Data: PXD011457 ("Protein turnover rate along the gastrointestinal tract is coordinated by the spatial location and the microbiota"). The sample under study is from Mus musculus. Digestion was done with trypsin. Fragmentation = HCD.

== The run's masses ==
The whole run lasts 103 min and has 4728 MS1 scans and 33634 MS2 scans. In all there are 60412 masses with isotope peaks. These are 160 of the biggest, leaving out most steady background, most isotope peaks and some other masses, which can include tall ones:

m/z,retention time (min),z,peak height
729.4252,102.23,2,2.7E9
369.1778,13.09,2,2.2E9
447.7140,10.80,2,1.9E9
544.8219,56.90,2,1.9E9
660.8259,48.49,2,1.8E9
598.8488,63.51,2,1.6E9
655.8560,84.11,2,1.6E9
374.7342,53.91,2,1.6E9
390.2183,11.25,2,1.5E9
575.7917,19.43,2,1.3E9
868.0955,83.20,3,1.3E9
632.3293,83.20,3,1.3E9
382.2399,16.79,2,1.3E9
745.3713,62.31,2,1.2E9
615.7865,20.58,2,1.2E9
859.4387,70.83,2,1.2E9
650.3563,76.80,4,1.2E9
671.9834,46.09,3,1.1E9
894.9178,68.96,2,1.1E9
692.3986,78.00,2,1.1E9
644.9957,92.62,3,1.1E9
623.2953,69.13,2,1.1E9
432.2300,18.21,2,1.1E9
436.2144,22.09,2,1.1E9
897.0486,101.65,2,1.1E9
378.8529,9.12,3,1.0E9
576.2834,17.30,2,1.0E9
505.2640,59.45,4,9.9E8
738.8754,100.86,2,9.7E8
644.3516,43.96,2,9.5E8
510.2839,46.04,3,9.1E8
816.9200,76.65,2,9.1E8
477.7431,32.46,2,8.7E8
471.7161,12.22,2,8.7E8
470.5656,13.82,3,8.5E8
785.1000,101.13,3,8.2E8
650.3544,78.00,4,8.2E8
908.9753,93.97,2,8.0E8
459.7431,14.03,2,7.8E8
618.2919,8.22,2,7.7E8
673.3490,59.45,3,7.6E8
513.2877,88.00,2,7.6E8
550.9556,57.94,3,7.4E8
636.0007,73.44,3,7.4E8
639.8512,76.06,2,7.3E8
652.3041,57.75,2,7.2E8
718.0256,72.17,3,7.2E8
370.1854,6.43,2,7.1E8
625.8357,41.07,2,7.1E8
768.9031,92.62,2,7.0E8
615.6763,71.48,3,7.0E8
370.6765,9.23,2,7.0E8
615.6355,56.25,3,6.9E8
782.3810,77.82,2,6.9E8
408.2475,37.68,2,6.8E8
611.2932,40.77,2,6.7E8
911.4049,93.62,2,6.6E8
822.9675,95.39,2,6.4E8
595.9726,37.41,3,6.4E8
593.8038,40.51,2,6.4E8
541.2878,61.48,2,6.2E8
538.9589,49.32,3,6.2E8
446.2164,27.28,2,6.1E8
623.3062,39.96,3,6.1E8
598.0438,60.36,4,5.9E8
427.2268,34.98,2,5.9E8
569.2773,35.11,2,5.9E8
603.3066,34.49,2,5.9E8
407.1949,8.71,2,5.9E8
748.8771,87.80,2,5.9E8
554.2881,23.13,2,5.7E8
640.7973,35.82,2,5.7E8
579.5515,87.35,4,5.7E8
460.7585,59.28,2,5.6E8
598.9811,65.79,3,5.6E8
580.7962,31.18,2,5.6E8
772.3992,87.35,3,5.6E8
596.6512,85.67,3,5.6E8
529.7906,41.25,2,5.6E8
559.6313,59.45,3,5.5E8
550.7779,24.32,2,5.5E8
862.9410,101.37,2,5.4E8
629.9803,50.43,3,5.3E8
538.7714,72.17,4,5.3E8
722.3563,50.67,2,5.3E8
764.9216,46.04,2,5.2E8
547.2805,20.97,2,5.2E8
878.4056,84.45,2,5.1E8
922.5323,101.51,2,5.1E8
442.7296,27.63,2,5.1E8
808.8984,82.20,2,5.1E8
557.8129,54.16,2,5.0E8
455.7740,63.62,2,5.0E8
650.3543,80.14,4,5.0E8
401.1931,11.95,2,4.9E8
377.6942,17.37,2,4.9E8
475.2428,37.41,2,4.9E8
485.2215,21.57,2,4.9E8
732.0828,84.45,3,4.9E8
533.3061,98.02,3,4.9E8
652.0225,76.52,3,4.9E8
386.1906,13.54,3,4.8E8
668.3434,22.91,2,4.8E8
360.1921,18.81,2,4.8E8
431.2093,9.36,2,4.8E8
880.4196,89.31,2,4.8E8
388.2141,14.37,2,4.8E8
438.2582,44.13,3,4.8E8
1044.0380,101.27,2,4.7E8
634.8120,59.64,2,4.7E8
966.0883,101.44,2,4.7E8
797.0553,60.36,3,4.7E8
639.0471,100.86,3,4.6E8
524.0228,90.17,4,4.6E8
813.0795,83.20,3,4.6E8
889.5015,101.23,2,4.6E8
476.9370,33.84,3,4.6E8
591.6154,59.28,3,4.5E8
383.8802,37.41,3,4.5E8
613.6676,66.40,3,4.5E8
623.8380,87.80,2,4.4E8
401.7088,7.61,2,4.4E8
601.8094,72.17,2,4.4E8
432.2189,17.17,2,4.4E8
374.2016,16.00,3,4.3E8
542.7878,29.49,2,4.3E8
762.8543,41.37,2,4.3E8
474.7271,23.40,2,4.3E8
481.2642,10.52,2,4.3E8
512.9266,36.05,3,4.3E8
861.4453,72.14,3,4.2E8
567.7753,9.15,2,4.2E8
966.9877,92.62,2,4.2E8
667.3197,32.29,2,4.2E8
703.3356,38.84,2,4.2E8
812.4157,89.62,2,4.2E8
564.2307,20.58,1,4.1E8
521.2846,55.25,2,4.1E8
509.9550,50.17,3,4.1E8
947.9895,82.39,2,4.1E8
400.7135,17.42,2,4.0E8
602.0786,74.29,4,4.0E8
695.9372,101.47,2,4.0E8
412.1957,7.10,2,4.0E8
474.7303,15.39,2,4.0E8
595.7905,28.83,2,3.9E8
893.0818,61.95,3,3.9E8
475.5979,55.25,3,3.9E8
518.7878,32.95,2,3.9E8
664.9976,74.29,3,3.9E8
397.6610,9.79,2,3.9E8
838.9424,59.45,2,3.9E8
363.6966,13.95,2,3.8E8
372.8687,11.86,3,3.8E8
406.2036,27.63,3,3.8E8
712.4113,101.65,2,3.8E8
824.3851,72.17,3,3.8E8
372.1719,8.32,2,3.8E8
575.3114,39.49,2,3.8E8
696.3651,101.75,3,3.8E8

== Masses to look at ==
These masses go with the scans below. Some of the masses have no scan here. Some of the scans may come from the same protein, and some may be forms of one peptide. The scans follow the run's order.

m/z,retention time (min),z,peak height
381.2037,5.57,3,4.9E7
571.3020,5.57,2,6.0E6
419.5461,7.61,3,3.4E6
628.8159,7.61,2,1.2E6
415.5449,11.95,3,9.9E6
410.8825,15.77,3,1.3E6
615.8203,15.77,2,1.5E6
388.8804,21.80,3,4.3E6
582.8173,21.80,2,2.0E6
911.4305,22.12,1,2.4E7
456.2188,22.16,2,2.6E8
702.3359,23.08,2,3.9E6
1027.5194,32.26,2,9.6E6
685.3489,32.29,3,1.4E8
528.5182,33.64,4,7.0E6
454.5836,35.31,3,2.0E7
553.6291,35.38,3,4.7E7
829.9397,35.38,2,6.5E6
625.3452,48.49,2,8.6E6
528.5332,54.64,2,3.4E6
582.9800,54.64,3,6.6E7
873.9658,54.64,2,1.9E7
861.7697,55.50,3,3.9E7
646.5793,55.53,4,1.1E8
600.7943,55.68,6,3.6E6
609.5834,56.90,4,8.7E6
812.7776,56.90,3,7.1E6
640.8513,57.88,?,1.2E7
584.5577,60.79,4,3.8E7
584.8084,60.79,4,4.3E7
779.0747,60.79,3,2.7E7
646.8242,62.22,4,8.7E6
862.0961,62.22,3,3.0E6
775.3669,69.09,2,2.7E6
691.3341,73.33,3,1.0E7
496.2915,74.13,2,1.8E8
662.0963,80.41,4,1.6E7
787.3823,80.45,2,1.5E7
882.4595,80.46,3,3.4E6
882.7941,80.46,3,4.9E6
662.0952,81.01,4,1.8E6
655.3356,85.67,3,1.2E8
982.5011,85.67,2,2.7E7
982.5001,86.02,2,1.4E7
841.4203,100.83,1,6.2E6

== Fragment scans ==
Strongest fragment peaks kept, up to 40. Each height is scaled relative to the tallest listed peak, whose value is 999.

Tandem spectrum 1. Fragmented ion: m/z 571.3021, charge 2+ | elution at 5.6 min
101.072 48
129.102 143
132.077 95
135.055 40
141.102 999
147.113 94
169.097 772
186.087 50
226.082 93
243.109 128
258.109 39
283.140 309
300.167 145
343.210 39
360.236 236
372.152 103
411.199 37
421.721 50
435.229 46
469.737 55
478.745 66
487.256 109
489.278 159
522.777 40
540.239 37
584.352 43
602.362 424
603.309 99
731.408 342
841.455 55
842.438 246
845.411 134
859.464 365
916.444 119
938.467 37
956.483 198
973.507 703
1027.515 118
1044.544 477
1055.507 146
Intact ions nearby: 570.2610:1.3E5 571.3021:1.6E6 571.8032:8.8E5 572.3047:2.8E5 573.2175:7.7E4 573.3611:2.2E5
Call: PANQEIERGK, 99%
From: Aconitate hydratase, mitochondrial (Aco2, Q99KI0)
Annotated peaks: y1+ (147.113), y3+ (360.236), y4+ (489.278), y5+ (602.362), y6+ (731.408), y7+ (859.464), y8+ (973.507), y8++ (487.256), y9+ (1044.544), y9++ (522.777), b2+ (169.097), b3+ (283.140), b4+ (411.199), b5+ (540.239), b8+ (938.467), b8++ (469.737), y1-H2O+ (129.102), y3-NH3+ (343.210), y5-H2O+ (584.352), y7-H2O+ (841.455), y7-NH3+ (842.438), y7-NH3++ (421.721), y8-NH3+ (956.483), y8-NH3++ (478.745), y9-NH3+ (1027.515), a2+ (141.102), int(AN) (186.087), int(NQ) (243.109), int(QE) (258.109), int(NQE) (372.152), Imm-Q (101.072)

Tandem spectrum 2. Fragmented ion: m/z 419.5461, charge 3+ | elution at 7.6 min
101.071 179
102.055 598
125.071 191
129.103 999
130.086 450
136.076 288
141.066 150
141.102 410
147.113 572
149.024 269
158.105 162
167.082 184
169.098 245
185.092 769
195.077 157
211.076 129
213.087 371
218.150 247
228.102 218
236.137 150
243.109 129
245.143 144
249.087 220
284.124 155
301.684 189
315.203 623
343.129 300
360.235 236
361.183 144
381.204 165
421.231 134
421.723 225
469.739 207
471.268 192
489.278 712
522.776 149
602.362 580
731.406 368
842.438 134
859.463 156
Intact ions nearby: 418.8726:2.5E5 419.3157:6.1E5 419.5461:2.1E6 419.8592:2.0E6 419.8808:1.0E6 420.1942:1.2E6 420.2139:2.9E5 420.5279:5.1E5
Against scan 1, this peptide measures about 115.03 Da heavier. Shared peaks include that scan's y1+, y3+, y4+, y5+, y6+, y7+ and y9++. Moved by the same mass: scan 1's b2+ to 284.124 (b3+ here).
Call: DPANQEIERGK, 99%
From: Aconitate hydratase, mitochondrial (Aco2, Q99KI0)
Annotated peaks: y1+ (147.113), y3+ (360.235), y4+ (489.278), y4++ (245.143), y5+ (602.362), y5++ (301.684), y6+ (731.406), y7+ (859.463), y9++ (522.776), y10+++ (381.204), b2+ (213.087), b3+ (284.124), y1-H2O+ (129.103), y1-NH3+ (130.086), y4-H2O+ (471.268), y4-H2O++ (236.137), y7-NH3+ (842.438), y7-H2O++ (421.231), y7-NH3++ (421.723), b2-H2O+ (195.077), a2+ (185.092), int(PA-CO) (141.102), int(PA) (169.098), int(NQ) (243.109), Imm-Q (101.071), Imm-E (102.055)

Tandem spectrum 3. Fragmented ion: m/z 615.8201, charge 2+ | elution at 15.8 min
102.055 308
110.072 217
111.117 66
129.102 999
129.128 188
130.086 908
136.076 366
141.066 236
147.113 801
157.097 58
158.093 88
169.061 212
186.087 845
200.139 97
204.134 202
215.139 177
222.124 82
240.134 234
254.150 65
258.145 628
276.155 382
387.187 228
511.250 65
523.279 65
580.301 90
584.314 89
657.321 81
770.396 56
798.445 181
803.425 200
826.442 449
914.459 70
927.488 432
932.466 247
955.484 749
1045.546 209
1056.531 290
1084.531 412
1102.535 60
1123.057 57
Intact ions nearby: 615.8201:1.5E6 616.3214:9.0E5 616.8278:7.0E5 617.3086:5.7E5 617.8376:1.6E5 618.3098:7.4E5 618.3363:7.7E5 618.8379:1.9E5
Call: ANIERLEEEK, 99%
From: Rab11 family-interacting protein 3 (Rab11fip3, Q8CHD8)
Annotated peaks: y1+ (147.113), y2+ (276.155), y6+ (803.425), y7+ (932.466), y8+ (1045.546), y8++ (523.279), y9++ (580.301), b2+ (186.087), b5+ (584.314), b7+ (826.442), b8+ (955.484), b9+ (1084.531), y1-H2O+ (129.102), y1-NH3+ (130.086), y2-H2O+ (258.145), y3-H2O+ (387.187), y7-H2O+ (914.459), b2-NH3+ (169.061), a2+ (158.093), a7+ (798.445), a8+ (927.488), a9+ (1056.531), Imm-E (102.055)

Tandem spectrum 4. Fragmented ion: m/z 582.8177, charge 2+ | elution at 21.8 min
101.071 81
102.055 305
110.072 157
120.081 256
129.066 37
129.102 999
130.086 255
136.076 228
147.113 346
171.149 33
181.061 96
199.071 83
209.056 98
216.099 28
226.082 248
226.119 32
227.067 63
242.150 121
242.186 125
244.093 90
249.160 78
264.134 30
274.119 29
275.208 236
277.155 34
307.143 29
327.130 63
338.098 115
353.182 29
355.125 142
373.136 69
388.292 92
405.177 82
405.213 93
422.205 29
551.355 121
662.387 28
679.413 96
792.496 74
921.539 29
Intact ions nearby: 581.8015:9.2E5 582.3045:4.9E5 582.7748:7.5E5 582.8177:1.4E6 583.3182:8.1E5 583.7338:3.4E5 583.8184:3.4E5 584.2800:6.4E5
Call: ENELQYLKK, 99%
From: TRIO and F-actin-binding protein (Triobp, Q99KW3)
Annotated peaks: y1+ (147.113), y2+ (275.208), y3+ (388.292), y4+ (551.355), y5+ (679.413), y6+ (792.496), y7+ (921.539), b2+ (244.093), b3+ (373.136), y1-H2O+ (129.102), y1-NH3+ (130.086), y5-NH3+ (662.387), b2-H2O+ (226.082), b2-NH3+ (227.067), b3-H2O+ (355.125), a1+ (102.055), a2+ (216.099), int(LQ) (242.150), int(LK) (242.186), int(YL-CO) (249.160), int(YL) (277.155), int(LQY) (405.213), Imm-Q (101.071), Imm-Y (136.076)

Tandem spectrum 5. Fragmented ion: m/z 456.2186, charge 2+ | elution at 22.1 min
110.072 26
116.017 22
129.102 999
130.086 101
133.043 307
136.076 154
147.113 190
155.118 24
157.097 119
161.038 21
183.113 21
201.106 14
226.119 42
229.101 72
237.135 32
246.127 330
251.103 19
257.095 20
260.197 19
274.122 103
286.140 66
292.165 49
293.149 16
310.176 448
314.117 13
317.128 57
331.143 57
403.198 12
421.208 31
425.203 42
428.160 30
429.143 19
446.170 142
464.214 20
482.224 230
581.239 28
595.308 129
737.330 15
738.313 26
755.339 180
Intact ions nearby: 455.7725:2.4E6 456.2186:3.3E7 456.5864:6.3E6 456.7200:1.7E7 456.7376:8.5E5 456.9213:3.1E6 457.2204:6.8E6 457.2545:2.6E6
Call: GVC(cam)LGDYK, 99%
From: Alcohol dehydrogenase 6A (class V) (Adh6a, E9Q5Z6)
Annotated peaks: y1+ (147.113), y2+ (310.176), y3+ (425.203), y4+ (482.224), y5+ (595.308), y6+ (755.339), b2+ (157.097), b3+ (317.128), y1-NH3+ (130.086), y2-H2O+ (292.165), y2-NH3+ (293.149), y4-H2O+ (464.214), y6-H2O+ (737.330), y6-NH3+ (738.313), a2+ (129.102), int(C(cam)L-CO) (246.127), int(C(cam)L) (274.122), int(LGD) (286.140), int(C(cam)LG) (331.143), int(C(cam)LGD) (446.170), Imm-C(cam) (133.043), Imm-Y (136.076)

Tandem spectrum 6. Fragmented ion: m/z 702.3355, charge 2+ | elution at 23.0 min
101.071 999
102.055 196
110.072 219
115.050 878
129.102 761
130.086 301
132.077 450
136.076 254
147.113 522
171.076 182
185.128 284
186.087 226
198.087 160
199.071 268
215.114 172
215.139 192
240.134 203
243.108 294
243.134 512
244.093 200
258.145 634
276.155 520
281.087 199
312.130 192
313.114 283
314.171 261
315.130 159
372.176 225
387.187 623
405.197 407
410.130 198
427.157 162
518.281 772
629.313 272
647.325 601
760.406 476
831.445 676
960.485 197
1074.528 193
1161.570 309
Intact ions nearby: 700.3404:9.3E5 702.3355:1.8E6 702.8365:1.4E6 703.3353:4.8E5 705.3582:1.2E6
Call: GGQSNEALELEEK, 99%
From: Small integral membrane protein 24 (Smim24, Q0VG18)
Annotated peaks: y1+ (147.113), y2+ (276.155), y3+ (405.197), y4+ (518.281), y5+ (647.325), y6+ (760.406), y7+ (831.445), y8+ (960.485), y9+ (1074.528), y10+ (1161.570), b2+ (115.050), b3+ (243.108), y1-H2O+ (129.102), y1-NH3+ (130.086), y2-H2O+ (258.145), y3-H2O+ (387.187), y5-H2O+ (629.313), b4-H2O+ (312.130), b4-NH3+ (313.114), b5-NH3+ (427.157), a3+ (215.114), int(AL) (185.128), int(GQ) (186.087), int(LE-CO) (215.139), int(LE) (243.134), int(NE) (244.093), int(EAL) (314.171), int(NEA) (315.130), int(ELE) (372.176), Imm-Q (101.071), Imm-E (102.055)

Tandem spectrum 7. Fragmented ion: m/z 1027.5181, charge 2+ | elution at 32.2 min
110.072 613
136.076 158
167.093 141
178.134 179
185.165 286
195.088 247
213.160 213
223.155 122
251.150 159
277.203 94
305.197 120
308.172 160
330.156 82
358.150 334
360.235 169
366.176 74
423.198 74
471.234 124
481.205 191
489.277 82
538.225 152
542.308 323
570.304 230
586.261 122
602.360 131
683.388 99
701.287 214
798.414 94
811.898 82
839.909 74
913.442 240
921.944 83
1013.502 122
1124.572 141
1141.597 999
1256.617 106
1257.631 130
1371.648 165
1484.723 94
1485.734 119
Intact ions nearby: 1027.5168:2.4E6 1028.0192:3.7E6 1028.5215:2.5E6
Relative to scan 2, this peptide measures about 797.41 Da heavier. Recurring here: scan 2's y3+, y4+ and y5+.
Call: IVYGHLDDPANQEIERGK, 99%
From: Aconitate hydratase, mitochondrial (Aco2, Q99KI0)
Annotated peaks: y3+ (360.235), y4+ (489.277), y5+ (602.360), y10+ (1141.597), y11+ (1256.617), y12+ (1371.648), y13+ (1484.723), y15++ (839.909), b2+ (213.160), b5+ (570.304), b6+ (683.388), b7+ (798.414), b8+ (913.442), y10-NH3+ (1124.572), a2+ (185.165), a5+ (542.308), int(GH-CO) (167.093), int(GH) (195.088), int(HL-CO) (223.155), int(HL) (251.150), int(GHL) (308.172), int(YGH) (358.150), int(HLD) (366.176), int(GHLD) (423.198), int(YGHL) (471.234), int(HLDD) (481.205), Imm-H (110.072), Imm-Y (136.076), y11+ isotope (1257.631), y13+ isotope (1485.734)

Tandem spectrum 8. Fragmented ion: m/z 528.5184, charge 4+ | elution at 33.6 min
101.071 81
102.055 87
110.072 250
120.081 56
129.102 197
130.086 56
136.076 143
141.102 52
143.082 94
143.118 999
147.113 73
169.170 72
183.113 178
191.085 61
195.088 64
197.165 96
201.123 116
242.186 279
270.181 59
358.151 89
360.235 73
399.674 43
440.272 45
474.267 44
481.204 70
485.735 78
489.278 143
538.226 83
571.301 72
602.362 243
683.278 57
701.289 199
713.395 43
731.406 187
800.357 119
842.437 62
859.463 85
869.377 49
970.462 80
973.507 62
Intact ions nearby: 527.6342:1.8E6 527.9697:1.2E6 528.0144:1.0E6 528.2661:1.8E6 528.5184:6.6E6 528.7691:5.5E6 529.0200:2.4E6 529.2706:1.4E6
Relative to scan 7, the neutral mass is about 57.02 Da heavier. The peaks in common include scan 7's y3+, y4+ and y5+. Moved by the same mass: that scan's b2+ to 270.181, b8+ to 970.462.
Call: (cam)-IVYGHLDDPANQEIERGK, 70%; else other, 30%
From: Aconitate hydratase, mitochondrial (Aco2, Q99KI0), if the peptide is right
Annotated peaks: y1+ (147.113), y3+ (360.235), y4+ (489.278), y5+ (602.362), y6+ (731.406), y7+ (859.463), y8+ (973.507), y10++ (571.301), b2+ (270.181), b8+ (970.462), b8++ (485.735), y1-H2O+ (129.102), y1-NH3+ (130.086), y6-H2O+ (713.395), y7-NH3+ (842.437), a1+ (143.118), a2+ (242.186), int(GH) (195.088), int(YGH) (358.151), int(HLDD) (481.204), Imm-Q (101.071), Imm-E (102.055), Imm-H (110.072), Imm-Y (136.076)

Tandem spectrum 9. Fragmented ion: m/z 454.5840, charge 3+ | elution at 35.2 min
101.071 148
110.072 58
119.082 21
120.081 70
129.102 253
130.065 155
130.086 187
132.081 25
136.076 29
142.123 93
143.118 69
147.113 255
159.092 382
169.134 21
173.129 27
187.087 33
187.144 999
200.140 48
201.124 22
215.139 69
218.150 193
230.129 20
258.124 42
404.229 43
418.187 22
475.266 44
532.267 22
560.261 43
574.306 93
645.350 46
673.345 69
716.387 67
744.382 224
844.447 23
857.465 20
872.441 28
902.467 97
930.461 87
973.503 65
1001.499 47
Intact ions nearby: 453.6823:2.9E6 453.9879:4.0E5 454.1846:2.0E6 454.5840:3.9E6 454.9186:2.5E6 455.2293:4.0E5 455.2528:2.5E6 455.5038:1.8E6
Call: TITC(cam)RAAIAWAK, 45%; else TLTC(cam)RAAIAWAK, 45%
Mass alone cannot separate the I and L versions.
From: Alcohol dehydrogenase 6A (class V) (Adh6a, E9Q5Z6)
Annotated peaks, taking the likeliest candidate: y1+ (147.113), y2+ (218.150), y3+ (404.229), y4+ (475.266), y10++ (574.306), b2+ (215.139), y1-H2O+ (129.102), y1-NH3+ (130.086), y2-H2O+ (200.140), y2-NH3+ (201.124), a2+ (187.144), int(AW-CO) (230.129), int(AW) (258.124), int(TC(cam)R) (418.187), Imm-W (159.092)

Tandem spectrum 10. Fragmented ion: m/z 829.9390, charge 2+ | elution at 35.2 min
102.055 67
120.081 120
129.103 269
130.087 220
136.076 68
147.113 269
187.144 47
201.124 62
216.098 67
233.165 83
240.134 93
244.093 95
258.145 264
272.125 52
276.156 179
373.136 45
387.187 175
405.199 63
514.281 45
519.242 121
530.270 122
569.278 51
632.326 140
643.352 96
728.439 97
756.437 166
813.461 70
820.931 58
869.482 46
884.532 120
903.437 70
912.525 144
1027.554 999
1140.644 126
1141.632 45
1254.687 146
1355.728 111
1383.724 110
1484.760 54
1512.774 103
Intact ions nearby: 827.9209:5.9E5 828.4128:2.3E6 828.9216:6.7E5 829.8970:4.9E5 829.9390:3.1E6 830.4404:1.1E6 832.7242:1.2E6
Call: ASGASRIIGVDINEEK, 99%
From: Alcohol dehydrogenase 6A (class V) (Adh6a, E9Q5Z6)
Annotated peaks: y1+ (147.113), y2+ (276.156), y3+ (405.199), y4+ (519.242), y5+ (632.326), y8+ (903.437), b3+ (216.098), b6+ (530.270), b7+ (643.352), b8+ (756.437), b9+ (813.461), b10+ (912.525), b11+ (1027.554), b11++ (514.281), b12+ (1140.644), b13+ (1254.687), b14+ (1383.724), b15+ (1512.774), y1-H2O+ (129.103), y1-NH3+ (130.087), y2-H2O+ (258.145), y3-H2O+ (387.187), y12-NH3+ (1355.728), a8+ (728.439), a10+ (884.532), precursor-H2O++ (820.931), int(NE) (244.093), int(GVD) (272.125), int(NEE) (373.136), Imm-E (102.055)

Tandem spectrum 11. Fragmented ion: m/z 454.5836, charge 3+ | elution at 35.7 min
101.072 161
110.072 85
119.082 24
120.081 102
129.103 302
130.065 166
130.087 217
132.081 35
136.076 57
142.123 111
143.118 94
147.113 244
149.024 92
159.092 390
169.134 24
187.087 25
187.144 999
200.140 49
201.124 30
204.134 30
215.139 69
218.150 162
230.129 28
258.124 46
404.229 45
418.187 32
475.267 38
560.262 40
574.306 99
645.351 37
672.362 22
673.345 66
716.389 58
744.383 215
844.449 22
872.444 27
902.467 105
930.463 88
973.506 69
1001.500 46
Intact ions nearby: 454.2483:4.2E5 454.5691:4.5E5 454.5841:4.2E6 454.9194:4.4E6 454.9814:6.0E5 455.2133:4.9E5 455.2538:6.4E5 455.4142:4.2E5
Call: TITC(cam)RAAIAWAK, 45%; else TLTC(cam)RAAIAWAK, 45%
Mass alone cannot separate the I and L versions.
From: Alcohol dehydrogenase 6A (class V) (Adh6a, E9Q5Z6)
Annotated peaks, taking the likeliest candidate: y1+ (147.113), y2+ (218.150), y3+ (404.229), y4+ (475.267), y10++ (574.306), b2+ (215.139), y1-H2O+ (129.103), y1-NH3+ (130.087), y2-H2O+ (200.140), y2-NH3+ (201.124), a2+ (187.144), int(AW-CO) (230.129), int(AW) (258.124), int(TC(cam)R) (418.187), Imm-W (159.092)

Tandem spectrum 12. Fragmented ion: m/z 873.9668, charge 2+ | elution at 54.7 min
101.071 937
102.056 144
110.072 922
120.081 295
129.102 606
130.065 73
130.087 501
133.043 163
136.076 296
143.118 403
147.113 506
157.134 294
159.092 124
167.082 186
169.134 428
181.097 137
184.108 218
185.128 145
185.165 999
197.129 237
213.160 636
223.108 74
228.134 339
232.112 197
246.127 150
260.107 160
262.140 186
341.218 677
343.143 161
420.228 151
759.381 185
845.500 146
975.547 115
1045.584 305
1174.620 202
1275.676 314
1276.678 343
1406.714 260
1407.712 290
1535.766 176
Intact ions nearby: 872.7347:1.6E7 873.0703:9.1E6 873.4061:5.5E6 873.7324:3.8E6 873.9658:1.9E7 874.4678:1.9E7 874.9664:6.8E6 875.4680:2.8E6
Call: IVQMTEAEVRGLC(cam)IK, 99%
From: Serine/threonine-protein phosphatase PP1-beta catalytic subunit (Ppp1cb, P62141)
Annotated peaks: y1+ (147.113), y3+ (420.228), y7+ (845.500), y9+ (1045.584), y10+ (1174.620), y11+ (1275.676), y12+ (1406.714), b2+ (213.160), b3+ (341.218), y1-H2O+ (129.102), y1-NH3+ (130.087), y13-NH3++ (759.381), a2+ (185.165), Imm-Q (101.071), Imm-E (102.056), Imm-C(cam) (133.043), y11+ isotope (1276.678), y12+ isotope (1407.712)

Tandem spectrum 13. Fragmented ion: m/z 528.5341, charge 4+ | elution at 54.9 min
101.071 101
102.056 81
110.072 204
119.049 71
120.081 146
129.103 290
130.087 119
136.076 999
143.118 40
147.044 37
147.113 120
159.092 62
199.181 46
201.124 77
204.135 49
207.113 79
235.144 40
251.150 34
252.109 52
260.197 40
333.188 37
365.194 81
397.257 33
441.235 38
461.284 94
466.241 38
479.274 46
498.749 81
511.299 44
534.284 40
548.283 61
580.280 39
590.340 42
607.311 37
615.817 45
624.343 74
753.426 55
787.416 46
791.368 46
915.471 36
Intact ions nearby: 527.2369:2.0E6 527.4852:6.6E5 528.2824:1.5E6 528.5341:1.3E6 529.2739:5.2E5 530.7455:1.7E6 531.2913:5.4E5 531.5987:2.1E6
Call: RFTGKYQDVYVELNHIK with an M+1 precursor, 99%
From: TRIO and F-actin-binding protein (Triobp, Q99KW3)
Annotated peaks: y1+ (147.113), y2+ (260.197), y3+ (397.257), y4+ (511.299), y6+ (753.426), b5+ (590.340), b7++ (441.235), b8++ (498.749), b9++ (548.283), y1-H2O+ (129.103), y1-NH3+ (130.087), int(HI) (251.150), int(NH) (252.109), int(LNH) (365.194), Imm-Q (101.071), Imm-E (102.056), Imm-H (110.072), Imm-F (120.081), Imm-Y (136.076)

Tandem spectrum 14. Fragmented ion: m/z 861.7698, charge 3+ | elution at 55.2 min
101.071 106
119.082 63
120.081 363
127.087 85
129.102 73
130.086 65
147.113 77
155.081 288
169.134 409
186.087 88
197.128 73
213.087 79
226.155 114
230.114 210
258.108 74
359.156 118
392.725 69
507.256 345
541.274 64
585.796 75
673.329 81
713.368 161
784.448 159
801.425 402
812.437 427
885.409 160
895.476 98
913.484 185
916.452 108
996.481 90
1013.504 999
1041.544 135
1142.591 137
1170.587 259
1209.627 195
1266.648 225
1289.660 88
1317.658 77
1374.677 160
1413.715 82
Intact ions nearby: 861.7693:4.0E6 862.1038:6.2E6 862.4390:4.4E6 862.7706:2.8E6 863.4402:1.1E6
Call: ANSVRNAVTQEFGPVPDTARYYK, 99%
From: Aconitate hydratase, mitochondrial (Aco2, Q99KI0)
Annotated peaks: y1+ (147.113), y6+ (801.425), y7+ (916.452), y8+ (1013.504), y8++ (507.256), y10+ (1209.627), y11+ (1266.648), y12+ (1413.715), b2+ (186.087), b7+ (713.368), b8+ (812.437), b9+ (913.484), b10+ (1041.544), b11+ (1170.587), b11++ (585.796), b12+ (1317.658), b13+ (1374.677), y1-H2O+ (129.102), y1-NH3+ (130.086), y8-NH3+ (996.481), b9-H2O+ (895.476), a8+ (784.448), a11+ (1142.591), a12+ (1289.660), int(GP-CO) (127.087), int(GP) (155.081), int(PV-CO) (169.134), int(PV) (197.128), int(PD) (213.087), int(TQ) (230.114), int(QE) (258.108), int(TQE) (359.156), int(PDTAR) (541.274), Imm-Q (101.071), Imm-F (120.081)

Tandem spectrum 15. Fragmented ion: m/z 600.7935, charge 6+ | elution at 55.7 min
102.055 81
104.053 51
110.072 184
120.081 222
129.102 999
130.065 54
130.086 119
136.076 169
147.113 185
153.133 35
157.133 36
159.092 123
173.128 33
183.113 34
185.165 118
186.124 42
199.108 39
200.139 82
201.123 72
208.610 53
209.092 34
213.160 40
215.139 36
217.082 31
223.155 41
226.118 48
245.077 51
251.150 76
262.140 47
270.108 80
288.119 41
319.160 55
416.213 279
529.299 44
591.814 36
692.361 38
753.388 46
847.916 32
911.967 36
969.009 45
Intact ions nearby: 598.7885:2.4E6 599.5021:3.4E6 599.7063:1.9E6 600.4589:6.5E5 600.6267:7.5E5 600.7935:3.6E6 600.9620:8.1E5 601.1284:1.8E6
Call: unidentified

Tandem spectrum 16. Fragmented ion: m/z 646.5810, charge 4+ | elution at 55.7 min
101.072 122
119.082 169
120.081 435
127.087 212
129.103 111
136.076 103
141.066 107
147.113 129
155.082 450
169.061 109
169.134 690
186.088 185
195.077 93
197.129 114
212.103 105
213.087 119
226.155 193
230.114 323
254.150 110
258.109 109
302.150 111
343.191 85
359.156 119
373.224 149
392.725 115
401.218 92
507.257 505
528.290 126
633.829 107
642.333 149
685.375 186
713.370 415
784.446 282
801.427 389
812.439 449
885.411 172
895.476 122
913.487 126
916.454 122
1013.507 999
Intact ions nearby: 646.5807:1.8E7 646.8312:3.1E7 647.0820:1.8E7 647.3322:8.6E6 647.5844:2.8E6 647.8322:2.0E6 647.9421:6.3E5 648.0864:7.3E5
Same neutral mass as scan 14, in a different charge state. Shared peaks include that scan's b7+, b8+, b9+, y1+, y6+, y7+, y8+ and y8++.
Call: ANSVRNAVTQEFGPVPDTARYYK, 99%
From: Aconitate hydratase, mitochondrial (Aco2, Q99KI0)
Annotated peaks: y1+ (147.113), y6+ (801.427), y6++ (401.218), y7+ (916.454), y8+ (1013.507), y8++ (507.257), y11++ (633.829), b2+ (186.088), b5+ (528.290), b6+ (642.333), b7+ (713.370), b8+ (812.439), b9+ (913.487), y1-H2O+ (129.103), b2-NH3+ (169.061), b9-H2O+ (895.476), a7+ (685.375), a8+ (784.446), int(GP-CO) (127.087), int(GP) (155.082), int(PV-CO) (169.134), int(PV) (197.129), int(TQ-H2O) (212.103), int(PD) (213.087), int(TQ) (230.114), int(GPV) (254.150), int(QE) (258.109), int(FGP) (302.150), int(TQE) (359.156), Imm-Q (101.072), Imm-F (120.081), Imm-Y (136.076)

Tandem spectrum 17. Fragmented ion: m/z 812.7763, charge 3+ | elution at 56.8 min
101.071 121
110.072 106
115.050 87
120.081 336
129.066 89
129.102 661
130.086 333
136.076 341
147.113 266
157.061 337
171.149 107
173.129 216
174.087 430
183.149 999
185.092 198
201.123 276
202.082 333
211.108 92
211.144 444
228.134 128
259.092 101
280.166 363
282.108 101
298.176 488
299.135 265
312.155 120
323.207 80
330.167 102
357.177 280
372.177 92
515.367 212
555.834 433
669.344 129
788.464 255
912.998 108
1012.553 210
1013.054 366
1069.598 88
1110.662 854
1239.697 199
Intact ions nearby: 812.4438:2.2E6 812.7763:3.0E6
Call: NSPLSIEEVQVEPPKSGEVRIK with an M+1 precursor, 85%; else other, 15%
From: Alcohol dehydrogenase 6A (class V) (Adh6a, E9Q5Z6)
Annotated peaks: y1+ (147.113), y4+ (515.367), y7+ (788.464), y10+ (1110.662), y10++ (555.834), y11+ (1239.697), y18++ (1012.553), b2+ (202.082), b3+ (299.135), y1-H2O+ (129.102), y1-NH3+ (130.086), b3-NH3+ (282.108), a2+ (174.087), int(SPL-H2O) (280.166), int(SPL) (298.176), int(SIE-H2O) (312.155), int(PPK) (323.207), int(SIE) (330.167), int(EVQ) (357.177), int(IEE) (372.177), int(PLSIEE) (669.344), Imm-Q (101.071), y18++ isotope (1013.054)

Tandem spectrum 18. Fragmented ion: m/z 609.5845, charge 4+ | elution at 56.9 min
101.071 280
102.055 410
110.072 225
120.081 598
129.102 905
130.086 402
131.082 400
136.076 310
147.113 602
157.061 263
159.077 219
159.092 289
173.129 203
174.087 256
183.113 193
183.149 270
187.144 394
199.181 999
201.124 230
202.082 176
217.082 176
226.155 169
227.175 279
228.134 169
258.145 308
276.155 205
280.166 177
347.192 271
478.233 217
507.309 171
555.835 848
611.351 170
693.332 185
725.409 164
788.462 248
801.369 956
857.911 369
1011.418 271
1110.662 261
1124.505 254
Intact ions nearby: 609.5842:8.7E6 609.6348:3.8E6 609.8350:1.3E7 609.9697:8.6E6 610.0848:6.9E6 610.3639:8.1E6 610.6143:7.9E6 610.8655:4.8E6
Call: NSPLSIEEVQVEPPKSGEVRIK, 60%; else other, 40%
From: Alcohol dehydrogenase 6A (class V) (Adh6a, E9Q5Z6), if the peptide is right
Annotated peaks: y1+ (147.113), y7+ (788.462), y9++ (507.309), y10+ (1110.662), y10++ (555.835), b2+ (202.082), y1-H2O+ (129.102), y1-NH3+ (130.086), y11-H2O++ (611.351), y13-NH3++ (725.409), a2+ (174.087), Imm-Q (101.071), Imm-E (102.055)

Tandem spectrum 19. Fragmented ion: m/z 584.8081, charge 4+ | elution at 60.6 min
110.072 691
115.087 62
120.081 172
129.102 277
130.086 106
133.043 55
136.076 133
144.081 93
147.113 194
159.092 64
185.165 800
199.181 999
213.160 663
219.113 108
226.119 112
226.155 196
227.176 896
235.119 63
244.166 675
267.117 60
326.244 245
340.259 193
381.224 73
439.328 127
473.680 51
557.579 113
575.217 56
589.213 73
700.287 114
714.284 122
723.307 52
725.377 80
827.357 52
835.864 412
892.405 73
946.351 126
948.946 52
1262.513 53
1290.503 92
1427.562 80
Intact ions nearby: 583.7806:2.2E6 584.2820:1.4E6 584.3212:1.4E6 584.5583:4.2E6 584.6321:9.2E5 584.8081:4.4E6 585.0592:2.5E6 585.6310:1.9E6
Call: VLILIIPQC(cam)REC(cam)DAC(cam)LHPK with an M+1 precursor, 99%
From: Alcohol dehydrogenase 6A (class V) (Adh6a, E9Q5Z6)
Annotated peaks: y1+ (147.113), y2+ (244.166), y3+ (381.224), y6+ (725.377), y11++ (723.307), y13++ (835.864), y13+++ (557.579), y14++ (892.405), y15++ (948.946), b2+ (213.160), b3+ (326.244), b4+ (439.328), y1-H2O+ (129.102), y1-NH3+ (130.086), y2-H2O+ (226.155), y13-NH3++ (827.357), a2+ (185.165), int(LI-CO) (199.181), int(PQ) (226.119), int(LI) (227.176), int(HP) (235.119), int(LIL) (340.259), Imm-H (110.072), Imm-C(cam) (133.043)

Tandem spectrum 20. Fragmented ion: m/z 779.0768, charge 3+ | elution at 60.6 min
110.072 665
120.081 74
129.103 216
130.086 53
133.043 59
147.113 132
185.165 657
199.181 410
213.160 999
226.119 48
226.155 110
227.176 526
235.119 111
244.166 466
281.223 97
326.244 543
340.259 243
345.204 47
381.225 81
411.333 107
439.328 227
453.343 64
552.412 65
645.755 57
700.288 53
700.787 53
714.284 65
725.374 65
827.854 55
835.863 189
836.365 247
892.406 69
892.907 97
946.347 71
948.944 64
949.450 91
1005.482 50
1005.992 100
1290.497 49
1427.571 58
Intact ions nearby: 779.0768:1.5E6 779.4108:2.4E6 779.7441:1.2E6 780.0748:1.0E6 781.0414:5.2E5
Call: VLILIIPQC(cam)REC(cam)DAC(cam)LHPK, 99%
From: Alcohol dehydrogenase 6A (class V) (Adh6a, E9Q5Z6)
Annotated peaks: y1+ (147.113), y2+ (244.166), y3+ (381.225), y6+ (725.374), y13++ (835.863), y14++ (892.406), y15++ (948.944), y16++ (1005.482), b2+ (213.160), b3+ (326.244), b4+ (439.328), b5+ (552.412), y1-H2O+ (129.103), y1-NH3+ (130.086), y2-H2O+ (226.155), a2+ (185.165), a4+ (411.333), int(LI-CO) (199.181), int(PQ) (226.119), int(LI) (227.176), int(HP) (235.119), int(LIL) (340.259), int(LILI) (453.343), Imm-H (110.072), Imm-C(cam) (133.043), y13++ isotope (836.365), y14++ isotope (892.907), y15++ isotope (949.450), y16++ isotope (1005.992)

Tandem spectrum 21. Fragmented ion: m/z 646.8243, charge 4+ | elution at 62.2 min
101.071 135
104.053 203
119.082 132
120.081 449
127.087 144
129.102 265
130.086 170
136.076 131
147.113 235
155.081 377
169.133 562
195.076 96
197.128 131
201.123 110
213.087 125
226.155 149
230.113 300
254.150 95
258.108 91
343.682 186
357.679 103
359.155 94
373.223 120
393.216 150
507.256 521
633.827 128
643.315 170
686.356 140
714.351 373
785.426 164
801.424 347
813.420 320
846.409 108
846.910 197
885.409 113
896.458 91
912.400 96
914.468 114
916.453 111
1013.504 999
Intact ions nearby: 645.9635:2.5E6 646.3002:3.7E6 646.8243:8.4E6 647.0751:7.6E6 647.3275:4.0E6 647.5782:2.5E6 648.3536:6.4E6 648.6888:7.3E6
Compared with scan 16, the neutral mass is about 0.97 Da heavier. Shared peaks include scan 16's y1+, y6+, y7+, y8+, y8++ and y11++. Shifted by that mass: scan 16's b6+ to 643.315, b7+ to 714.351, b8+ to 813.420, b9+ to 914.468.
Call: AN(deam)SVRNAVTQEFGPVPDTARYYK, 55%; else ANSVRN(deam)AVTQEFGPVPDTARYYK, 35%
Too few site-determining ions to place the modification firmly.
From: Aconitate hydratase, mitochondrial (Aco2, Q99KI0)
Annotated peaks, taking the likeliest candidate: y1+ (147.113), y6+ (801.424), y7+ (916.453), y8+ (1013.504), y8++ (507.256), y11++ (633.827), b6+ (643.315), b7+ (714.351), b7++ (357.679), b8+ (813.420), b9+ (914.468), y1-H2O+ (129.102), y1-NH3+ (130.086), b9-H2O+ (896.458), a7+ (686.356), a8+ (785.426), int(GP-CO) (127.087), int(GP) (155.081), int(PV-CO) (169.133), int(PV) (197.128), int(VT) (201.123), int(PD) (213.087), int(TQ) (230.113), int(GPV) (254.150), int(QE) (258.108), int(TQE) (359.155), Imm-Q (101.071), Imm-F (120.081), Imm-Y (136.076)

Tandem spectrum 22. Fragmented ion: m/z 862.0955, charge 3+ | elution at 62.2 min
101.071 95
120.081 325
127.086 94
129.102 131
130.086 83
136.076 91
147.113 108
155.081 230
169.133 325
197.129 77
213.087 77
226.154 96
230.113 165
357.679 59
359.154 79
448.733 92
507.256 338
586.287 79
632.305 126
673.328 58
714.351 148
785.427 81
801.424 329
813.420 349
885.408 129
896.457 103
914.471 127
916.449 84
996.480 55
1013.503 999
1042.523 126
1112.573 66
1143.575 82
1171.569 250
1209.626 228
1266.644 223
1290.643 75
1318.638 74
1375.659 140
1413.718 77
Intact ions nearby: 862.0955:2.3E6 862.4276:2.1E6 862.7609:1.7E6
Compared with scan 16, the neutral mass is about 0.97 Da heavier. Recurring here: scan 16's y1+, y6+, y7+, y8+ and y8++. Moved by the same mass: that scan's b7+ to 714.351, b8+ to 813.420, b9+ to 914.471.
Call: AN(deam)SVRNAVTQEFGPVPDTARYYK, 65%; else ANSVRN(deam)AVTQEFGPVPDTARYYK, 25%
Too few site-determining ions to place the modification firmly.
From: Aconitate hydratase, mitochondrial (Aco2, Q99KI0)
Annotated peaks, taking the likeliest candidate: y1+ (147.113), y6+ (801.424), y7+ (916.449), y8+ (1013.503), y8++ (507.256), y9+ (1112.573), y10+ (1209.626), y11+ (1266.644), y12+ (1413.718), b7+ (714.351), b7++ (357.679), b8+ (813.420), b9+ (914.471), b10+ (1042.523), b11+ (1171.569), b11++ (586.287), b12+ (1318.638), b13+ (1375.659), y1-H2O+ (129.102), y1-NH3+ (130.086), y8-NH3+ (996.480), b9-H2O+ (896.457), b9-H2O++ (448.733), a8+ (785.427), a11+ (1143.575), a12+ (1290.643), int(GP-CO) (127.086), int(GP) (155.081), int(PV-CO) (169.133), int(PV) (197.129), int(PD) (213.087), int(TQ) (230.113), int(TQE) (359.154), Imm-Q (101.071), Imm-F (120.081), Imm-Y (136.076)

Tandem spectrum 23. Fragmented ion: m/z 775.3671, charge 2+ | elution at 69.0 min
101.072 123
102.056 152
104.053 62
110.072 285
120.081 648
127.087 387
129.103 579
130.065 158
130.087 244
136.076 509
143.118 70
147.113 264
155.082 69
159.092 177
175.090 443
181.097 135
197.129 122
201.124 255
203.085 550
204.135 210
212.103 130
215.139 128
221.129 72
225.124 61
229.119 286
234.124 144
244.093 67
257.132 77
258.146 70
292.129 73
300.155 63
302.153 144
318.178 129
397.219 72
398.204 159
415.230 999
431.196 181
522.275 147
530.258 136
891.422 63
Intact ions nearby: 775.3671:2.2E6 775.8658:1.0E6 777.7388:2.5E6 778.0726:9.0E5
Call: AMVEVEDFVDPNGK, 99%
From: Golgi-specific brefeldin A-resistance guanine nucleotide exchange factor 1 (Gbf1, Q6DFZ1)
Annotated peaks: y1+ (147.113), y2+ (204.135), y3+ (318.178), y4+ (415.230), y8+ (891.422), b2+ (203.085), b3+ (302.153), b4+ (431.196), y1-H2O+ (129.103), y1-NH3+ (130.087), y4-H2O+ (397.219), y4-NH3+ (398.204), a2+ (175.090), int(VE-CO) (201.124), int(PN) (212.103), int(VE) (229.119), Imm-E (102.056), Imm-M (104.053), Imm-F (120.081)

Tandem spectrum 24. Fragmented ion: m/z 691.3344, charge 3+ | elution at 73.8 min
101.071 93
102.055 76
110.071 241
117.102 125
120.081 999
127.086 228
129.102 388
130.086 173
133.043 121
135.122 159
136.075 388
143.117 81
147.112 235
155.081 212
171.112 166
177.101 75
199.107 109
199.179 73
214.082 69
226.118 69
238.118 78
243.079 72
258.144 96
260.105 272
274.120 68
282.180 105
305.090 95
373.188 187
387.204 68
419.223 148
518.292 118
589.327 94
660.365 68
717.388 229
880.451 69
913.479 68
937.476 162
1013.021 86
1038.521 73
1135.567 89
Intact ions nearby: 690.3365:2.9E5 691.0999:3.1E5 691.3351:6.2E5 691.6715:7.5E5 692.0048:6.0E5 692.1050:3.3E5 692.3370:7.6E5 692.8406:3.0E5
Call: VC(cam)LISC(cam)GFPTGYGAAVNSAK, 99%
From: Alcohol dehydrogenase 6A (class V) (Adh6a, E9Q5Z6)
Annotated peaks: y1+ (147.112), y4+ (419.223), y5+ (518.292), y6+ (589.327), y7+ (660.365), y8+ (717.388), y9+ (880.451), y10+ (937.476), y11+ (1038.521), y12+ (1135.567), b2+ (260.105), b3+ (373.188), y1-H2O+ (129.102), y1-NH3+ (130.086), int(AV-CO) (143.117), int(AV) (171.112), int(PT) (199.107), int(C(cam)L) (274.120), int(SC(cam)G) (305.090), int(C(cam)LI) (387.204), Imm-F (120.081), Imm-C(cam) (133.043), Imm-Y (136.075)

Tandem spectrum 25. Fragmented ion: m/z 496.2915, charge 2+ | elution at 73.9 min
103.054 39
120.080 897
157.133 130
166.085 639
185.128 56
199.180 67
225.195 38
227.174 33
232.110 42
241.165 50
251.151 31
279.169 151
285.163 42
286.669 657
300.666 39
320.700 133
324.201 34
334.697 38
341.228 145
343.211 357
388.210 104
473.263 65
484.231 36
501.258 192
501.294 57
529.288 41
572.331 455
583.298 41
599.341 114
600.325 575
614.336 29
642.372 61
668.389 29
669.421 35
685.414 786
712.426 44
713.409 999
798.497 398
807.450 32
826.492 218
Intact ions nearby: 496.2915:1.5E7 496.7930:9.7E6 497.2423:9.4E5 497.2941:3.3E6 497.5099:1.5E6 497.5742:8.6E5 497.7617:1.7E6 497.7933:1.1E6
Call: AIRC(cam)VLLF, 99%
From: Alcohol dehydrogenase 6A (class V) (Adh6a, E9Q5Z6)
Annotated peaks: y1+ (166.085), y2+ (279.169), y6+ (807.450), b2+ (185.128), b3+ (341.228), b4+ (501.258), b5+ (600.325), b5++ (300.666), b6+ (713.409), b7+ (826.492), b3-NH3+ (324.201), b4-NH3+ (484.231), b5-NH3+ (583.298), a2+ (157.133), a4+ (473.263), a5+ (572.331), a6+ (685.414), a7+ (798.497), int(LL-CO) (199.180), int(LL) (227.174), int(IRC(cam)V) (529.288), Imm-F (120.080)

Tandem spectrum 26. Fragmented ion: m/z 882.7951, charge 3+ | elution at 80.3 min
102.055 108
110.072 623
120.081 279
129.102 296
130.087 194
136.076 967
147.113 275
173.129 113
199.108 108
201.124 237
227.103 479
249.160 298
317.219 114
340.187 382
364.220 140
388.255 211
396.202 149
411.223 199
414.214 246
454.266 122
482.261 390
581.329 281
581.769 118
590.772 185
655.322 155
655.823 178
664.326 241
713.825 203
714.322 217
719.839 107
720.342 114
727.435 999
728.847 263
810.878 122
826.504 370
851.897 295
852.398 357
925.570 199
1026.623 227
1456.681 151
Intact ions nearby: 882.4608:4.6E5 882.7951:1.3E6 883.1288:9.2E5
Call: IYHSFRTSSFTEYTVVPEIAAVK with an M+1 precursor, 90%
From: Alcohol dehydrogenase 6A (class V) (Adh6a, E9Q5Z6)
Annotated peaks: y1+ (147.113), y3+ (317.219), y4+ (388.255), y7+ (727.435), y7++ (364.220), y8+ (826.504), y9+ (925.570), y10+ (1026.623), b3+ (414.214), b11++ (664.326), b12+ (1456.681), b12++ (728.847), y1-H2O+ (129.102), y1-NH3+ (130.087), b3-H2O+ (396.202), b11-H2O++ (655.322), b12-H2O++ (719.839), b14-H2O++ (851.897), a2+ (249.160), int(TV-CO) (173.129), int(PE-CO) (199.108), int(TV) (201.124), int(PE) (227.103), int(PEI) (340.187), int(PEIA) (411.223), int(PEIAA) (482.261), int(PEIAAV) (581.329), Imm-E (102.055), Imm-H (110.072), Imm-F (120.081), Imm-Y (136.076), b11-H2O++ isotope (655.823), b12-H2O++ isotope (720.342), b14-H2O++ isotope (852.398)

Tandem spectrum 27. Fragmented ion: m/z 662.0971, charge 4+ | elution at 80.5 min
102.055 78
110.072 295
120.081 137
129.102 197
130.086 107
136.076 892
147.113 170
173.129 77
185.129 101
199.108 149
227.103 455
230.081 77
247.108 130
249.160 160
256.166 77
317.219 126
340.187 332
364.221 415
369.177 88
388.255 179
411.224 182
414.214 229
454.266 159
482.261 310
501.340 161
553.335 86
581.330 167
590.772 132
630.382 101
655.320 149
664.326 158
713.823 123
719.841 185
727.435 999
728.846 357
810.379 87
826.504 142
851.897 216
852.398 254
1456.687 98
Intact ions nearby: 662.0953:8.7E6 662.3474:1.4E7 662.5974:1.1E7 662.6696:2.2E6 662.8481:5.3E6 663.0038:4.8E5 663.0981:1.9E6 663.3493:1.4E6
Call: IYHSFRTSSFTEYTVVPEIAAVK, 99%
From: Alcohol dehydrogenase 6A (class V) (Adh6a, E9Q5Z6)
Annotated peaks: y1+ (147.113), y3+ (317.219), y4+ (388.255), y5+ (501.340), y6+ (630.382), y7+ (727.435), y7++ (364.221), y8+ (826.504), b3+ (414.214), b11++ (664.326), b12+ (1456.687), b12++ (728.846), b13++ (810.379), y1-H2O+ (129.102), y1-NH3+ (130.086), b11-H2O++ (655.320), b12-H2O++ (719.841), b14-H2O++ (851.897), a2+ (249.160), int(IA) (185.129), int(PE-CO) (199.108), int(PE) (227.103), int(IAA) (256.166), int(PEI) (340.187), int(PEIA) (411.224), int(PEIAA) (482.261), int(PEIAAV) (581.330), Imm-E (102.055), Imm-H (110.072), Imm-F (120.081), Imm-Y (136.076), b14-H2O++ isotope (852.398)

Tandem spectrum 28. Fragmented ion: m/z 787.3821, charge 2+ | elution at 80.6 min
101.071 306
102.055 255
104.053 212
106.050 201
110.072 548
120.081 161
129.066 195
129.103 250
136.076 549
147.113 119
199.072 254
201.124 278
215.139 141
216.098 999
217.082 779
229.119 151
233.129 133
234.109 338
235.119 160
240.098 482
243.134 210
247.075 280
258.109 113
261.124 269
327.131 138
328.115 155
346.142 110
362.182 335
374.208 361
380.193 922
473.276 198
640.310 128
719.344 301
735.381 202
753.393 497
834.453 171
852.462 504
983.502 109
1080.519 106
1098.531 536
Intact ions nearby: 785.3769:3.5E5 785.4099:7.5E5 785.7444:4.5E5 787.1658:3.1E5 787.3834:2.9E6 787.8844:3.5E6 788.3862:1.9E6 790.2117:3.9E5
Call: EIHPYLVMDLEQS, 99%
From: Apoptosis-associated speck-like protein containing a CARD (Pycard, Q9EPB4)
Annotated peaks: y1+ (106.050), y2+ (234.109), b2+ (243.134), b3+ (380.193), b5+ (640.310), b6+ (753.393), b7+ (852.462), b8+ (983.502), b9+ (1098.531), y2-H2O+ (216.098), y2-NH3+ (217.082), b3-H2O+ (362.182), b6-H2O+ (735.381), b7-H2O+ (834.453), b9-H2O+ (1080.519), a1+ (102.055), a2+ (215.139), int(DL-CO) (201.124), int(DL) (229.119), int(PY-CO) (233.129), int(HP) (235.119), int(EQ-H2O) (240.098), int(MD) (247.075), int(EQ) (258.109), int(PY) (261.124), int(VMD) (346.142), int(PYL) (374.208), int(PYLV) (473.276), int(PYLVMD) (719.344), Imm-Q (101.071), Imm-M (104.053), Imm-H (110.072), Imm-Y (136.076)

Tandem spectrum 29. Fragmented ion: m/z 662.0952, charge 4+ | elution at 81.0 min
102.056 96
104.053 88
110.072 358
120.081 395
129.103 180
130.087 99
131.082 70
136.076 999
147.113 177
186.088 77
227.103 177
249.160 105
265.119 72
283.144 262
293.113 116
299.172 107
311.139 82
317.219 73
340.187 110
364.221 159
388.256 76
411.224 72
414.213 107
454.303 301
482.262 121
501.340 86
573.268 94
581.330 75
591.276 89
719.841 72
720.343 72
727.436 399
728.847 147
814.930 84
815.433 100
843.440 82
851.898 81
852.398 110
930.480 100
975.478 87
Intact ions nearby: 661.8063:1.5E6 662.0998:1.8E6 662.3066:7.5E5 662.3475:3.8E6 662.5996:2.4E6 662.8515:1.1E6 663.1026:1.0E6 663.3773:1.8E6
Same precursor as scan 27. Recurring here: that scan's b3+, b12++, y1+, y3+, y4+, y5+, y7+ and y7++.
Call: IYHSFRTSSFTEYTVVPEIAAVK, 90%
From: Alcohol dehydrogenase 6A (class V) (Adh6a, E9Q5Z6)
Annotated peaks: y1+ (147.113), y3+ (317.219), y4+ (388.256), y5+ (501.340), y7+ (727.436), y7++ (364.221), b3+ (414.213), b12++ (728.847), y1-H2O+ (129.103), y1-NH3+ (130.087), b8-NH3+ (975.478), b12-H2O++ (719.841), b14-H2O++ (851.898), a2+ (249.160), int(PE) (227.103), int(YT) (265.119), int(EY) (293.113), int(PEI) (340.187), int(PEIA) (411.224), int(PEIAA) (482.262), int(PEIAAV) (581.330), Imm-E (102.056), Imm-H (110.072), Imm-F (120.081), Imm-Y (136.076), b12-H2O++ isotope (720.343), b14-H2O++ isotope (852.398)

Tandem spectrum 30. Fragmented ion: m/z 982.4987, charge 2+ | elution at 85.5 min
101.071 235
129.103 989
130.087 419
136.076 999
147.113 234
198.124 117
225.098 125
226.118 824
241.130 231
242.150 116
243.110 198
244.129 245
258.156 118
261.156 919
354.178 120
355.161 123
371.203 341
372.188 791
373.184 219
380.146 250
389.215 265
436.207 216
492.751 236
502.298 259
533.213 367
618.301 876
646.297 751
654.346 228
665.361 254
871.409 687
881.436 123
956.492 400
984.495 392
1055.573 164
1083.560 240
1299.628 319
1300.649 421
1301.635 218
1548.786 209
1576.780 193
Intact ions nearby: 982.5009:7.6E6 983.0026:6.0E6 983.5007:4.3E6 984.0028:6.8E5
Call: TRDC(cam)IPQIVTDYLQNK, 99%
From: Alcohol dehydrogenase 6A (class V) (Adh6a, E9Q5Z6)
Annotated peaks: y1+ (147.113), y2+ (261.156), y3+ (389.215), y4+ (502.298), y5+ (665.361), y7+ (881.436), b2+ (258.156), b3+ (373.184), b4+ (533.213), b5+ (646.297), b7+ (871.409), b8+ (984.495), b8++ (492.751), b9+ (1083.560), b11+ (1299.628), y1-H2O+ (129.103), y1-NH3+ (130.087), y2-NH3+ (244.129), y3-H2O+ (371.203), y3-NH3+ (372.188), b2-NH3+ (241.130), a5+ (618.301), a8+ (956.492), a9+ (1055.573), int(PQ-CO) (198.124), int(PQ) (226.118), int(QI) (242.150), int(QN) (243.110), int(TDY) (380.146), int(PQIVTD) (654.346), Imm-Q (101.071), Imm-Y (136.076)

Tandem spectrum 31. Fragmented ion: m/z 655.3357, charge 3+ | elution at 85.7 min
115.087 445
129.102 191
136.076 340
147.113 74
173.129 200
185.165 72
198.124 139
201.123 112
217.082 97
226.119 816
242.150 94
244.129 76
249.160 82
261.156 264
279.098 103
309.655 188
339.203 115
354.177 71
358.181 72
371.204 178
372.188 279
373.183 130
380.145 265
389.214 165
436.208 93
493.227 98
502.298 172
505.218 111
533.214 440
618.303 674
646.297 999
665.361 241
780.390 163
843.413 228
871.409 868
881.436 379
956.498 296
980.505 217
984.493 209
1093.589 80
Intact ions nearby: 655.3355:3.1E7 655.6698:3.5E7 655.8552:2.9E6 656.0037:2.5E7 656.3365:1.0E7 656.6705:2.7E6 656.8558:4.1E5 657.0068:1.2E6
The same neutral mass as scan 30, at another charge and at about the same time. The peaks in common include that scan's b7+, b8+, y1+, y2+, y3+, y4+, y5+ and y7+.
Call: TRDC(cam)IPQIVTDYLQNK, 99%
From: Alcohol dehydrogenase 6A (class V) (Adh6a, E9Q5Z6)
Annotated peaks: y1+ (147.113), y2+ (261.156), y3+ (389.214), y4+ (502.298), y5+ (665.361), y6+ (780.390), y7+ (881.436), y8+ (980.505), y9+ (1093.589), b3+ (373.183), b4+ (533.214), b5+ (646.297), b7+ (871.409), b7++ (436.208), b8+ (984.493), y1-H2O+ (129.102), y2-NH3+ (244.129), y3-H2O+ (371.204), y3-NH3+ (372.188), b14-H2O++ (843.413), a4+ (505.218), a5+ (618.303), a8+ (956.498), int(VT-CO) (173.129), int(PQ-CO) (198.124), int(VT) (201.123), int(TD) (217.082), int(PQ) (226.119), int(QI) (242.150), int(DY) (279.098), int(IPQ) (339.203), int(TDY) (380.145), int(TDYL) (493.227), Imm-Y (136.076)

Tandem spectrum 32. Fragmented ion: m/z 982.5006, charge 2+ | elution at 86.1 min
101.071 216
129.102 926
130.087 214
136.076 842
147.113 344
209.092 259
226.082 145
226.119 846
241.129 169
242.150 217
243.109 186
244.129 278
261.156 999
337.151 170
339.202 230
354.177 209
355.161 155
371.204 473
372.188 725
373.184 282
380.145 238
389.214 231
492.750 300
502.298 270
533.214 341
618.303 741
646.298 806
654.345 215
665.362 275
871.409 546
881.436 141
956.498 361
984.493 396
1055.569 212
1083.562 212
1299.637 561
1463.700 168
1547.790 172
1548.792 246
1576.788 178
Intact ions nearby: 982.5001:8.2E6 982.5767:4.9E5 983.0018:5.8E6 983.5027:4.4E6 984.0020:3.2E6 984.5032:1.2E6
The same neutral mass as scan 31, in a different charge state and at about the same time. The peaks in common include scan 31's b7+, b8+, y1+, y2+, y3+, y4+, y5+ and y7+.
Call: TRDC(cam)IPQIVTDYLQNK, 99%
From: Alcohol dehydrogenase 6A (class V) (Adh6a, E9Q5Z6)
Annotated peaks: y1+ (147.113), y2+ (261.156), y3+ (389.214), y4+ (502.298), y5+ (665.362), y7+ (881.436), b3+ (373.184), b4+ (533.214), b5+ (646.298), b7+ (871.409), b8+ (984.493), b8++ (492.750), b9+ (1083.562), b11+ (1299.637), y1-H2O+ (129.102), y1-NH3+ (130.087), y2-NH3+ (244.129), y3-H2O+ (371.204), y3-NH3+ (372.188), b2-NH3+ (241.129), a5+ (618.303), a8+ (956.498), a9+ (1055.569), int(PQ) (226.119), int(QI) (242.150), int(QN) (243.109), int(IPQ) (339.202), int(TDY) (380.145), int(PQIVTD) (654.345), Imm-Q (101.071), Imm-Y (136.076)

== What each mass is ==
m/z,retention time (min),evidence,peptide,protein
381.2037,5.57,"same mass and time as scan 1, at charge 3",PANQEIERGK,Aco2
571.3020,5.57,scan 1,PANQEIERGK,Aco2
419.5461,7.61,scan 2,DPANQEIERGK,Aco2
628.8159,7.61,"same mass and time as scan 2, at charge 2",DPANQEIERGK,Aco2
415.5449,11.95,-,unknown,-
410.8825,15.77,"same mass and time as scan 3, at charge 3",ANIERLEEEK,Rab11fip3
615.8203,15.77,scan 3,ANIERLEEEK,Rab11fip3
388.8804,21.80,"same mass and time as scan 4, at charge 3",ENELQYLKK,Triobp
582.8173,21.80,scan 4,ENELQYLKK,Triobp
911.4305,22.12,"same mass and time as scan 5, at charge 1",GVC(cam)LGDYK,Adh6a
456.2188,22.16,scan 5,GVC(cam)LGDYK,Adh6a
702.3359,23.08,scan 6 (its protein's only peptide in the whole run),GGQSNEALELEEK,Smim24 (rests on one peptide)
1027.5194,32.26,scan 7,IVYGHLDDPANQEIERGK,Aco2
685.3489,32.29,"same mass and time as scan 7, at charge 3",IVYGHLDDPANQEIERGK,Aco2
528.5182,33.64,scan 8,(cam)-IVYGHLDDPANQEIERGK (uncertain),"Aco2, if the peptide is right"
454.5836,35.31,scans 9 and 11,TITC(cam)RAAIAWAK (I or L uncertain),Adh6a
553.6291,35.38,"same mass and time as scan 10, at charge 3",ASGASRIIGVDINEEK,Adh6a
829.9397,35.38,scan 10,ASGASRIIGVDINEEK,Adh6a
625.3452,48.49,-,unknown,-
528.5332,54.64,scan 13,RFTGKYQDVYVELNHIK with an M+1 precursor,Triobp
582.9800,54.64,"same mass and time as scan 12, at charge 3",IVQMTEAEVRGLC(cam)IK,Ppp1cb
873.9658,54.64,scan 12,IVQMTEAEVRGLC(cam)IK,Ppp1cb
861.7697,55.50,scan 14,ANSVRNAVTQEFGPVPDTARYYK,Aco2
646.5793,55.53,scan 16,ANSVRNAVTQEFGPVPDTARYYK,Aco2
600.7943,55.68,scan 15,unknown,-
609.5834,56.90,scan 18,NSPLSIEEVQVEPPKSGEVRIK (uncertain),"Adh6a, if the peptide is right"
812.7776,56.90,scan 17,NSPLSIEEVQVEPPKSGEVRIK with an M+1 precursor,Adh6a
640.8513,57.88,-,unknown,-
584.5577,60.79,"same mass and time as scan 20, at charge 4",VLILIIPQC(cam)REC(cam)DAC(cam)LHPK,Adh6a
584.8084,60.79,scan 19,VLILIIPQC(cam)REC(cam)DAC(cam)LHPK with an M+1 precursor,Adh6a
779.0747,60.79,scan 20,VLILIIPQC(cam)REC(cam)DAC(cam)LHPK,Adh6a
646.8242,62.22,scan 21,AN(deam)SVRNAVTQEFGPVPDTARYYK (site uncertain),Aco2
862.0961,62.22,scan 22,AN(deam)SVRNAVTQEFGPVPDTARYYK (site uncertain),Aco2
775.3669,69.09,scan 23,AMVEVEDFVDPNGK,Gbf1
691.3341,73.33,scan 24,VC(cam)LISC(cam)GFPTGYGAAVNSAK,Adh6a
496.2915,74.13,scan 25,AIRC(cam)VLLF,Adh6a
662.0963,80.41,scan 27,IYHSFRTSSFTEYTVVPEIAAVK,Adh6a
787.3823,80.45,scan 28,EIHPYLVMDLEQS,Pycard
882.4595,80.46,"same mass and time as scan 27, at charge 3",IYHSFRTSSFTEYTVVPEIAAVK,Adh6a
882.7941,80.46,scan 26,IYHSFRTSSFTEYTVVPEIAAVK with an M+1 precursor,Adh6a
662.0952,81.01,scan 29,IYHSFRTSSFTEYTVVPEIAAVK,Adh6a
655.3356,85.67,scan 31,TRDC(cam)IPQIVTDYLQNK,Adh6a
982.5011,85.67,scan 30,TRDC(cam)IPQIVTDYLQNK,Adh6a
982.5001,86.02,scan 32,TRDC(cam)IPQIVTDYLQNK,Adh6a
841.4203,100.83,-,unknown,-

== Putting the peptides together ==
- Scans 1, 2, 7, 14, 16, 21 and 22: 4 peptides of Aconitate hydratase, mitochondrial (Aco2, Q99KI0). These scans cover residues 69-86 and 629-651 of its 780 residues. Scan 8 may belong here too.
- Scans 4 and 13: 2 peptides of TRIO and F-actin-binding protein (Triobp, Q99KW3). These scans cover residues 1940-1948 and 1965-1981 of its 2014 residues.
- Scans 5, 9, 10, 11, 17, 19, 20, 24, 25, 26, 27, 29, 30, 31 and 32: 9 peptides of Alcohol dehydrogenase 6A (class V) (Adh6a, E9Q5Z6). These scans cover residues 7-40, 90-108, 138-160, 170-189, 214-229, 317-340 and 368-375 of its 375 residues. Scan 18 may belong here too.